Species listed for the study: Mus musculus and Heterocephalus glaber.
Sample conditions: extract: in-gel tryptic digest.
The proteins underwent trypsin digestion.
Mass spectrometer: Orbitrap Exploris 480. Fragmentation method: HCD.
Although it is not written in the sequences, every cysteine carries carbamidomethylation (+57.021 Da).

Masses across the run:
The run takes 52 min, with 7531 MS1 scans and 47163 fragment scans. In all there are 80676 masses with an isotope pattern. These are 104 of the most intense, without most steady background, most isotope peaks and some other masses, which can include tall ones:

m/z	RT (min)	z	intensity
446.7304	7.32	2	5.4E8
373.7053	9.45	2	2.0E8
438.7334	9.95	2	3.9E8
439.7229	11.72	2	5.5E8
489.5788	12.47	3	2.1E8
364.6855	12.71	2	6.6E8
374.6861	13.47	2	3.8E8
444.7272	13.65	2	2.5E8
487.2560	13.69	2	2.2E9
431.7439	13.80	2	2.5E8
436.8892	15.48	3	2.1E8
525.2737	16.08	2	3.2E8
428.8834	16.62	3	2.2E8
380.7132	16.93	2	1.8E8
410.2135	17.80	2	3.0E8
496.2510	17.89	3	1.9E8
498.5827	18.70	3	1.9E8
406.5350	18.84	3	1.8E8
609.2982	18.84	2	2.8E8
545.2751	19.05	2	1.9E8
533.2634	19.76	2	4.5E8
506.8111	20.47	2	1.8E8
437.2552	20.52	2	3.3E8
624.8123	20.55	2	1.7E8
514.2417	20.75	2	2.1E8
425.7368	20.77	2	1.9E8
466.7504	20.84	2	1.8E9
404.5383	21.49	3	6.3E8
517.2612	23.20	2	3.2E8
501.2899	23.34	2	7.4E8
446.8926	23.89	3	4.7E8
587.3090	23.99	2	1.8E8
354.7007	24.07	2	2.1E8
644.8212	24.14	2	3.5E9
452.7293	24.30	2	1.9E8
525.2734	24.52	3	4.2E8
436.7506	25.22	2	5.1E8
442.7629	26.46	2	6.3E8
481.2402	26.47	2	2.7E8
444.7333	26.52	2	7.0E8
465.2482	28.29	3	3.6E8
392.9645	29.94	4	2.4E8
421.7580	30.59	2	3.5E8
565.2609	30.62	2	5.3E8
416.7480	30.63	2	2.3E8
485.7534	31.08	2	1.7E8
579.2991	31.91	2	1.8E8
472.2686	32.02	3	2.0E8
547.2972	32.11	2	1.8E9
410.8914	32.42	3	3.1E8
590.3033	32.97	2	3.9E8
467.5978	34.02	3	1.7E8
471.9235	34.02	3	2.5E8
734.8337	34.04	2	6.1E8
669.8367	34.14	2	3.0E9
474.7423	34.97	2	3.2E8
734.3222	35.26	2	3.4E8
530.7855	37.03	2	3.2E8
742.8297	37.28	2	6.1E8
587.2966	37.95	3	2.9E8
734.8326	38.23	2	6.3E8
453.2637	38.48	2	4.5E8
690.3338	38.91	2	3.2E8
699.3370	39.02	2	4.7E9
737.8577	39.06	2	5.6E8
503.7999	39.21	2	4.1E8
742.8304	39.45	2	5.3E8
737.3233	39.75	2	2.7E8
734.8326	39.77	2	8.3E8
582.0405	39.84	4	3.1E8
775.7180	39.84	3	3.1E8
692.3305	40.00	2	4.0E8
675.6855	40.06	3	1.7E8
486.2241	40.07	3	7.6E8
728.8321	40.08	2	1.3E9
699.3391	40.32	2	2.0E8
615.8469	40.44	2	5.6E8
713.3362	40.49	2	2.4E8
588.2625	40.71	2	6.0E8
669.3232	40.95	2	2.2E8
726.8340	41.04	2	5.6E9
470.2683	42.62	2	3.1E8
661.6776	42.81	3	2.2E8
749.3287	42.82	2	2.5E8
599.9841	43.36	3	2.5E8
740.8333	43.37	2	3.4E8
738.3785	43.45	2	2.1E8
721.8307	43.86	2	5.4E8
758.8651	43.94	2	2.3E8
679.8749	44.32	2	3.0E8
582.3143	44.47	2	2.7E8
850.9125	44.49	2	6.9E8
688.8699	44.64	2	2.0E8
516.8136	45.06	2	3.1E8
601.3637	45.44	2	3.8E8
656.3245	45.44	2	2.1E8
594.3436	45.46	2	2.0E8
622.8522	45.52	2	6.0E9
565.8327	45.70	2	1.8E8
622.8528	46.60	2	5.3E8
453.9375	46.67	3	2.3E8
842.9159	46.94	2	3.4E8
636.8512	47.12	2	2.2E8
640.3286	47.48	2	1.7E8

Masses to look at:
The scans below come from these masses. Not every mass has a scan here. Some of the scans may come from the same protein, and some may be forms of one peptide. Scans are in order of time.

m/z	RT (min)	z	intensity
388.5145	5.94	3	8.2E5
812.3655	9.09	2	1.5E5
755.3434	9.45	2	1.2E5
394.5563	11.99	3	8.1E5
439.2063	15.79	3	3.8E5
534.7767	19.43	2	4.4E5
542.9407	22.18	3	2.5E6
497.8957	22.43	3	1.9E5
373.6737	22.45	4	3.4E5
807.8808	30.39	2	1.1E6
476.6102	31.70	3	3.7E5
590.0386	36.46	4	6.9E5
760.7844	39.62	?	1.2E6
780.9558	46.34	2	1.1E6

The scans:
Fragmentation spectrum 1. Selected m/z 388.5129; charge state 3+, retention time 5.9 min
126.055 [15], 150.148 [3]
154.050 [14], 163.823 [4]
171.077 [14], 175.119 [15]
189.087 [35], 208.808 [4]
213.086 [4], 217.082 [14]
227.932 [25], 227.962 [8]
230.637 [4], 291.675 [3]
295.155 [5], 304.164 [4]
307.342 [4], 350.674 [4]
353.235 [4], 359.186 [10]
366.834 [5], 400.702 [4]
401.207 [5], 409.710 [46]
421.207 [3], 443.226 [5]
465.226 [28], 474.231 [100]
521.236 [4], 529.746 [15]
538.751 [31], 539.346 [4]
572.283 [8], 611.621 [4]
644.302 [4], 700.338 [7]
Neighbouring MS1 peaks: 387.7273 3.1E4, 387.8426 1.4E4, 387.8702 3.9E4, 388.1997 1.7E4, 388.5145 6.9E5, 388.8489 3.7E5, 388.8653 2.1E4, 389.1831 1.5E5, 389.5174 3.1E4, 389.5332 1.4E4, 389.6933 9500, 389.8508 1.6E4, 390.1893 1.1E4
Candidate peptides:
1. SEETQERER (0.90)
Fragment ions: 175.119 (y1), 304.164 (y2), 230.637 (y3 2+), 295.155 (y4 2+), 359.186 (y5 2+), 409.710 (y6 2+), 474.231 (y7 2+), 538.751 (y8 2+), 217.082 (b2), 572.283 (y4-NH3), 700.338 (y5-NH3), 350.674 (y5-NH3 2+), 400.702 (y6-H2O 2+), 465.226 (y7-H2O 2+), 529.746 (y8-H2O 2+), 189.087 (a2)

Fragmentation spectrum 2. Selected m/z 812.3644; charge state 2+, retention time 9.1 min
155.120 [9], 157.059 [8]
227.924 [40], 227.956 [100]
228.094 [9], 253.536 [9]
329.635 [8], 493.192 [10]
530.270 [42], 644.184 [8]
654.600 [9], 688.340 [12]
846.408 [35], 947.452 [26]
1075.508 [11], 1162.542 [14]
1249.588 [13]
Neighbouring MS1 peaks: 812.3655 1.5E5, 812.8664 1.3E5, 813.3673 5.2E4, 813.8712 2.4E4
Candidate peptides:
1. TGSESSQTGTSAPSGRN (0.90)
Fragment ions: 530.270 (y5), 688.340 (y7), 846.408 (y9), 947.452 (y10), 1075.508 (y11), 1162.542 (y12), 1249.588 (y13), 228.094 (b3-H2O)

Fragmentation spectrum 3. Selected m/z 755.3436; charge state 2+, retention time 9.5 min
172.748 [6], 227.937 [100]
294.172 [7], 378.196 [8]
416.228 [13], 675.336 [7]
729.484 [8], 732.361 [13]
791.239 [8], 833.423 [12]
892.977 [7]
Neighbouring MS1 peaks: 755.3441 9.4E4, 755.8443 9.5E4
Against scan 2, the neutral mass is about 114.04 Da lighter. Moved by the same mass: that scan's y5 to 416.228 (y4 here), y9 to 732.361 (y8 here), y10 to 833.423 (y9 here).
Candidate peptides:
1. TGSESSQTGTSAPSGR (0.90)
Fragment ions: 416.228 (y4), 675.336 (y7), 732.361 (y8), 833.423 (y9)

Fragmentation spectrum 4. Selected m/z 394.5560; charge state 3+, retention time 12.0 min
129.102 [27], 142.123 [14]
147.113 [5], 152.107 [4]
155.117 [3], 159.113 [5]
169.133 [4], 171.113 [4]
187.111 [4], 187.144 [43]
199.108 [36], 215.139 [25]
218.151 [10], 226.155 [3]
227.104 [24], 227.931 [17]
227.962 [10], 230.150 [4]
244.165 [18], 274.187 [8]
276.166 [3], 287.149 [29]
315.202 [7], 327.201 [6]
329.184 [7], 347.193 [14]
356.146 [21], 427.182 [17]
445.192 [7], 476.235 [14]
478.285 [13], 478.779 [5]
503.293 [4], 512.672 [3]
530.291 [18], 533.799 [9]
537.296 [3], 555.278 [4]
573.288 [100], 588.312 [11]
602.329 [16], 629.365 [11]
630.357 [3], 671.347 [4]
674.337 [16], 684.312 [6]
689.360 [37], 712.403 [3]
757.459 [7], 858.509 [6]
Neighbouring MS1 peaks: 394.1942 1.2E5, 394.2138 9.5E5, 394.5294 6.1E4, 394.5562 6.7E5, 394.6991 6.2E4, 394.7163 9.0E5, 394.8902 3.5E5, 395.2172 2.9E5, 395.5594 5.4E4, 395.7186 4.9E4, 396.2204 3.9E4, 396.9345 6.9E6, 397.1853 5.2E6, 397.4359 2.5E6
Candidate peptides:
1. PEPTKVSQAPK (0.99)
Fragment ions: 147.113 (y1), 244.165 (y2), 315.202 (y3), 530.291 (y5), 629.365 (y6), 757.459 (y7), 858.509 (y8), 478.285 (y9 2+), 227.104 (b2), 129.102 (y1-H2O), 226.155 (y2-H2O), 533.799 (y10-H2O 2+), 199.108 (a2), 327.201 (internal-PTK)

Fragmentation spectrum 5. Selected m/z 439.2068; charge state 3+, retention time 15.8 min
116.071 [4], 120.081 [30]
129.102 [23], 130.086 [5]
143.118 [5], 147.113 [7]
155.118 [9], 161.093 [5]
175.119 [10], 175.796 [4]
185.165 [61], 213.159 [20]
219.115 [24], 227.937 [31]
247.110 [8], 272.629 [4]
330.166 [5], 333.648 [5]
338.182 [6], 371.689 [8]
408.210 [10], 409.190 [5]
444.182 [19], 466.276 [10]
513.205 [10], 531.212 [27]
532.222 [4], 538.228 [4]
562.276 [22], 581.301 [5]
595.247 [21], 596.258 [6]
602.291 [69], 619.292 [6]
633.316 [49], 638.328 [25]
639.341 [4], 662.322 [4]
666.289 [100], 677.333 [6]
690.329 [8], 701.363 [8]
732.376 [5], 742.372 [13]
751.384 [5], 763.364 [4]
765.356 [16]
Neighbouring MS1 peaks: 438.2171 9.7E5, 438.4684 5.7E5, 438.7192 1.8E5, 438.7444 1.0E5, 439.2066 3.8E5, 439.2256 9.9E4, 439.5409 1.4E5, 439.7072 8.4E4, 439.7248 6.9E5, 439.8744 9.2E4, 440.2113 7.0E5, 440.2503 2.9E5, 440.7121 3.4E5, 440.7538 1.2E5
Candidate peptides:
1. RGDDSFGDKYR (0.98)
Fragment ions: 175.119 (y1), 338.182 (y2), 466.276 (y3), 581.301 (y4), 638.328 (y5), 444.182 (b4), 531.212 (b5), 513.205 (b5-H2O), 120.081 (imm F)

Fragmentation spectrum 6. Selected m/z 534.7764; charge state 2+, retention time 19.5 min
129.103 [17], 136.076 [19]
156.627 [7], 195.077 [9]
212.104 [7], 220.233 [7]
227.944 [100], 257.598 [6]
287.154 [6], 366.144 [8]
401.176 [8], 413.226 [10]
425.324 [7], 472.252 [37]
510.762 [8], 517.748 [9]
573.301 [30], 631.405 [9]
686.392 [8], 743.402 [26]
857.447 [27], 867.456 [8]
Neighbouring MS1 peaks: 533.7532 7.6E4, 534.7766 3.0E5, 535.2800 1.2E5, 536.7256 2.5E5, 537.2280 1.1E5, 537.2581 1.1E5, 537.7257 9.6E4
Candidate peptides:
1. NPNGLTPEAR (0.99)
Fragment ions: 472.252 (y4), 573.301 (y5), 287.154 (y5 2+), 686.392 (y6), 743.402 (y7), 857.447 (y8), 212.104 (b2), 195.077 (b2-NH3), 366.144 (b4-NH3)

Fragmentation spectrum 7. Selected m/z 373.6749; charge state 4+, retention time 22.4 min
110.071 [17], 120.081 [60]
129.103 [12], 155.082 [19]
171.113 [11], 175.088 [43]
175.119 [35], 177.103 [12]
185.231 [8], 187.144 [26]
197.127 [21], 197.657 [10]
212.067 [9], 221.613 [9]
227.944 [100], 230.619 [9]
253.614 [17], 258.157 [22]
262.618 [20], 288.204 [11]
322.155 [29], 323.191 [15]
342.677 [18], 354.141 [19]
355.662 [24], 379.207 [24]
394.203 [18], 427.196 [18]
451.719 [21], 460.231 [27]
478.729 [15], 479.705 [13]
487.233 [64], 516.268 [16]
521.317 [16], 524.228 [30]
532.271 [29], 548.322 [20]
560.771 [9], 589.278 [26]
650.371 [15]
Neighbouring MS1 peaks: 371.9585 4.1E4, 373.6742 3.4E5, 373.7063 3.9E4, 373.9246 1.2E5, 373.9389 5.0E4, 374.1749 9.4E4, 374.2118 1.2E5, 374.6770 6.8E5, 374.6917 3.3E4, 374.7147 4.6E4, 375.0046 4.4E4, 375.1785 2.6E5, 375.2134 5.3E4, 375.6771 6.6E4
Candidate peptides:
1. QADGFADRDHFGR (0.99)
Fragment ions: 175.119 (y1), 379.207 (y3), 516.268 (y4), 394.203 (y6 2+), 451.719 (y7 2+), 487.233 (y8 2+), 560.771 (y9 2+), 589.278 (y10 2+), 478.729 (y8-NH3 2+), 354.141 (b4-H2O), 479.705 (b9-H2O 2+), 110.071 (imm H), 120.081 (imm F)

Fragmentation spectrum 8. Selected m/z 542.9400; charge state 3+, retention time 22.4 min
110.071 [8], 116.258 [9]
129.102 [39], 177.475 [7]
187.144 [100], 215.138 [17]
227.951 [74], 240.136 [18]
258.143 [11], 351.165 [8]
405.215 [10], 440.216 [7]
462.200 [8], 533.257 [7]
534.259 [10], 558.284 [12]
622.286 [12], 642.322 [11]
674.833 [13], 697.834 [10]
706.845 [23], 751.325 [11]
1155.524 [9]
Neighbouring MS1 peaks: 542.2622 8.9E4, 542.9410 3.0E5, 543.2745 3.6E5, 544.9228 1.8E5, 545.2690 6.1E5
Candidate peptides: no reliable match

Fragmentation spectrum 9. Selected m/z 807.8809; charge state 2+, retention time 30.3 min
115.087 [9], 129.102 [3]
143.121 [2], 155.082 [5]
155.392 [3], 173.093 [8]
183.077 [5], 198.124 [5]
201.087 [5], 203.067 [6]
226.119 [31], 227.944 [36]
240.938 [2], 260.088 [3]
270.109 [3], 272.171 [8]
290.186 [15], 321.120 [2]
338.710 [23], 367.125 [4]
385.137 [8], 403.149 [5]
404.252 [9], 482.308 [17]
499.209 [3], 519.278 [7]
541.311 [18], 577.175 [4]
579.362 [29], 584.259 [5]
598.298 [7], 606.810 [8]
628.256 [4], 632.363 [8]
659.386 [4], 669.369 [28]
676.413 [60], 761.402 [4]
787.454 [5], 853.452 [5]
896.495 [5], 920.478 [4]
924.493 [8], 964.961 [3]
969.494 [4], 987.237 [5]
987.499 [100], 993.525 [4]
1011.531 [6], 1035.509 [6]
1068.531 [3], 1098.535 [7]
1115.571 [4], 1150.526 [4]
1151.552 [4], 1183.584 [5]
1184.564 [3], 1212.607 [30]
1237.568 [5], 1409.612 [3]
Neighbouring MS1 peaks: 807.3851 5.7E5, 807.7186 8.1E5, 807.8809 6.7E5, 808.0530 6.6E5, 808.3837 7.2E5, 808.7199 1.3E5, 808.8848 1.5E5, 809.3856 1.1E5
Candidate peptides:
1. EASDPQPEEIDGSLK (0.99)
Fragment ions: 404.252 (y4), 519.278 (y5), 632.363 (y6), 761.402 (y7), 987.499 (y9), 1115.571 (y10), 1212.607 (y11), 606.810 (y11 2+), 201.087 (b2), 403.149 (b4), 628.256 (b6), 129.102 (y1-H2O), 969.494 (y9-H2O), 1098.535 (y10-NH3), 598.298 (y11-NH3 2+), 183.077 (b2-H2O), 270.109 (b3-H2O), 385.137 (b4-H2O), 173.093 (a2), 260.088 (internal-DGS), 584.259 (internal-PEEID)
Further peaks fit a co-eluting peptide: IVRGDQPSASGDSDDDEPPPLPR (3+), giving 272.171 (y2), 482.308 (y4), 541.311 (b5), 579.362 (y5), 669.369 (b6), 676.413 (y6), 853.452 (b8), 924.493 (b9), 1011.531 (b10), 1035.509 (y9), 1237.568 (y11), 1409.612 (y13)

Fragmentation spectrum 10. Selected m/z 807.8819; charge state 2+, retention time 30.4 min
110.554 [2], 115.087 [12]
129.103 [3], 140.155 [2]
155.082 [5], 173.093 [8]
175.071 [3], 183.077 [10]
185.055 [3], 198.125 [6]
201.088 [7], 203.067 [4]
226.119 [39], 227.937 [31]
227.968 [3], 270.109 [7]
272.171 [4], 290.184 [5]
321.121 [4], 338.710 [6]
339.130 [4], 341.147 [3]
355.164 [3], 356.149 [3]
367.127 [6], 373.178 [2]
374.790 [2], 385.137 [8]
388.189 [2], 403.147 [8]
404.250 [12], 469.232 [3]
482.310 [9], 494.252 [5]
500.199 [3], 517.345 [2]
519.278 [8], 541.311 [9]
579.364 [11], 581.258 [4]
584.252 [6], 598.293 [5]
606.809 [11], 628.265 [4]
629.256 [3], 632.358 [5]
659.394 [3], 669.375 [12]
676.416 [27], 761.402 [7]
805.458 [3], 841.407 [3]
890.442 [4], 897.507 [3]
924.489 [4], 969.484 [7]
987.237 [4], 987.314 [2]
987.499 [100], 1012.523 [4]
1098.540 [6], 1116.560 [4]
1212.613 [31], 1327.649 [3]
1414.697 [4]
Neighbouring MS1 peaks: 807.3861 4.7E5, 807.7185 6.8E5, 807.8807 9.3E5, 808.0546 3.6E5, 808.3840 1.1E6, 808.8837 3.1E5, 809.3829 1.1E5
Same precursor as scan 9 and at about the same time. Shared peaks include scan 9's b6, y4, y5, y6, y7, y9, y11 and y11 2+.
Candidate peptides:
1. EASDPQPEEIDGSLK (0.99)
Fragment ions: 404.250 (y4), 519.278 (y5), 632.358 (y6), 761.402 (y7), 890.442 (y8), 987.499 (y9), 494.252 (y9 2+), 1212.613 (y11), 606.809 (y11 2+), 1327.649 (y12), 201.088 (b2), 403.147 (b4), 500.199 (b5), 628.265 (b6), 129.103 (y1-H2O), 969.484 (y9-H2O), 1098.540 (y10-NH3), 598.293 (y11-NH3 2+), 183.077 (b2-H2O), 270.109 (b3-H2O), 385.137 (b4-H2O), 173.093 (a2), 175.071 (internal-SD-CO), 185.055 (internal-SD-H2O), 198.125 (internal-PQ-CO), 203.067 (internal-SD), 226.119 (internal-PQ), 341.147 (internal-DPQ), 355.164 (internal-QPE), 469.232 (internal-PEEI), 581.258 (internal-PQPEE)
Further peaks fit a co-eluting peptide: IVRGDQPSASGDSDDDEPPPLPR (3+), giving 272.171 (y2), 482.310 (y4), 541.311 (b5), 579.364 (y5), 676.416 (y6), 805.458 (y7), 924.489 (b9)

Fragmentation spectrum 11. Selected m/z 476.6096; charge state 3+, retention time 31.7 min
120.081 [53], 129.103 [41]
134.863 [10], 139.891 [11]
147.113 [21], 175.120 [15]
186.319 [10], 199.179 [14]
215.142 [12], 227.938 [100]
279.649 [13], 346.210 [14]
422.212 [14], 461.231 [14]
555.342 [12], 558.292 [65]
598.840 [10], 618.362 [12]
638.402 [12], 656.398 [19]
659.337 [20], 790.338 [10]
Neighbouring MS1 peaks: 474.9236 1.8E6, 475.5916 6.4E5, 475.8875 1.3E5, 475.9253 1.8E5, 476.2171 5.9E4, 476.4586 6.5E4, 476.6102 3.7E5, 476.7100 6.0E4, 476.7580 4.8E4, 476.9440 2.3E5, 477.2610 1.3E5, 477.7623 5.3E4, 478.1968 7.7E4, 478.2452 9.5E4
Candidate peptides:
1. LKEALTLTPDAQK (0.99)
Fragment ions: 147.113 (y1), 346.210 (y3), 461.231 (y4), 558.292 (y5), 279.649 (y5 2+), 659.337 (y6), 656.398 (b6), 129.103 (y1-H2O)

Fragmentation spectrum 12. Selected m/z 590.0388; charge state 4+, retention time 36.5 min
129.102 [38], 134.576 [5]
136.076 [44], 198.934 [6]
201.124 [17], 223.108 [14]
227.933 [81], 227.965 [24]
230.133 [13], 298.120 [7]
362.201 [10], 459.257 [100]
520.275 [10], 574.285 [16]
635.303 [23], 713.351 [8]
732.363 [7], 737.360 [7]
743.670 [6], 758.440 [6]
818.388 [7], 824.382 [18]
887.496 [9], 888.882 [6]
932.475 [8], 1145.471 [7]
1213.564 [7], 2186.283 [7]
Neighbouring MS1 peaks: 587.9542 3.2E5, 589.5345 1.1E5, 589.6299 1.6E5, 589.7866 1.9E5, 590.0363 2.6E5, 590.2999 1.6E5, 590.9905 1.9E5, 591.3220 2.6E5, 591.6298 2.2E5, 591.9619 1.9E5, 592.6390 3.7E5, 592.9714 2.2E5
Candidate peptides: unassigned

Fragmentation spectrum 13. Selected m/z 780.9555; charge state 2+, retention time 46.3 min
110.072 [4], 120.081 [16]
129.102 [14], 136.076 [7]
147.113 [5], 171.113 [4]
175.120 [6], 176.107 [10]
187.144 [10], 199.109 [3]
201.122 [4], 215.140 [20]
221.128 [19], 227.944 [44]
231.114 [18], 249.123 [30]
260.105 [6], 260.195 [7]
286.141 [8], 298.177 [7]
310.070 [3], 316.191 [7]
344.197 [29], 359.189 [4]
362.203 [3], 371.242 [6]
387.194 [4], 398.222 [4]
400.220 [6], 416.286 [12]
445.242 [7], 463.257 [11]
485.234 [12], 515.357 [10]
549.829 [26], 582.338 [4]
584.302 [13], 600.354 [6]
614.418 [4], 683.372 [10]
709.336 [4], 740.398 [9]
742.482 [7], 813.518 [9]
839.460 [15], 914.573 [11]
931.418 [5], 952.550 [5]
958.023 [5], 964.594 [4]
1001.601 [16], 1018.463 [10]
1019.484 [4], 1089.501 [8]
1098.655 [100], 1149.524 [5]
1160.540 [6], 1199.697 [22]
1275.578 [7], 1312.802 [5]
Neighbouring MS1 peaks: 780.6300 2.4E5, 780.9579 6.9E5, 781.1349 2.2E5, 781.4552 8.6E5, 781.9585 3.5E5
Candidate peptides:
1. FTITPSTAQVVGVLK (0.99)
Fragment ions: 147.113 (y1), 260.195 (y2), 416.286 (y4), 515.357 (y5), 614.418 (y6), 742.482 (y7), 813.518 (y8), 914.573 (y9), 1001.601 (y10), 1098.655 (y11), 549.829 (y11 2+), 1199.697 (y12), 600.354 (y12 2+), 1312.802 (y13), 249.123 (b2), 362.203 (b3), 463.257 (b4), 129.102 (y1-H2O), 231.114 (b2-H2O), 344.197 (b3-H2O), 445.242 (b4-H2O), 221.128 (a2), 171.113 (internal-TP-CO), 187.144 (internal-TI-CO), 199.109 (internal-TP), 215.140 (internal-TI), 286.141 (internal-TPS), 400.220 (internal-TAQV), 485.234 (internal-PSTAQ), 584.302 (internal-PSTAQV), 120.081 (imm F)

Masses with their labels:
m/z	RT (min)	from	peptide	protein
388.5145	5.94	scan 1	SEETQERER	Eukaryotic translation initiation factor 4B (G5BJ43)
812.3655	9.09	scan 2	TGSESSQTGTSAPSGRN	Eukaryotic translation initiation factor 4B (G5BJ43)
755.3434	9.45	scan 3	TGSESSQTGTSAPSGR	Eukaryotic translation initiation factor 4B (G5BJ43)
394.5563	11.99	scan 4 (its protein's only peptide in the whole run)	PEPTKVSQAPK	Histone H2B (A0AAX6T2H2) (rests on one peptide)
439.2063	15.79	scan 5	RGDDSFGDKYR	Eukaryotic translation initiation factor 4B (G5BJ43)
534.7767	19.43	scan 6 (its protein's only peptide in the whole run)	NPNGLTPEAR	RBP4 (rests on one peptide)
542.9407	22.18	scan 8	unknown	-
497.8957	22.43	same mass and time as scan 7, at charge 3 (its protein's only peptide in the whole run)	QADGFADRDHFGR	Methylcrotonoyl-CoA carboxylase beta chain, mitochondrial (G5C0H5) (rests on one peptide)
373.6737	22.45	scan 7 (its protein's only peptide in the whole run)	QADGFADRDHFGR	Methylcrotonoyl-CoA carboxylase beta chain, mitochondrial (G5C0H5) (rests on one peptide)
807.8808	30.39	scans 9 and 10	EASDPQPEEIDGSLK	Capza1
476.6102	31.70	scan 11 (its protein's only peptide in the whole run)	LKEALTLTPDAQK	Tmem177 (rests on one peptide)
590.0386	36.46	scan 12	unknown	-
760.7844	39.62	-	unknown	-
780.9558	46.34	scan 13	FTITPSTAQVVGVLK	Capza1

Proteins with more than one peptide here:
- Scans 1, 2, 3 and 5: 4 peptides of Eukaryotic translation initiation factor 4B (GW7_10820, G5BJ43, Heterocephalus glaber). These scans cover residues 215-225, 405-413 and 416-432 of its 549 residues.
- Scans 9, 10 and 13: 2 peptides of F-actin-capping protein subunit alpha (Capza1, A0AAX6PKM5, Heterocephalus glaber). These scans cover residues 128-142 and 203-217 of its 310 residues.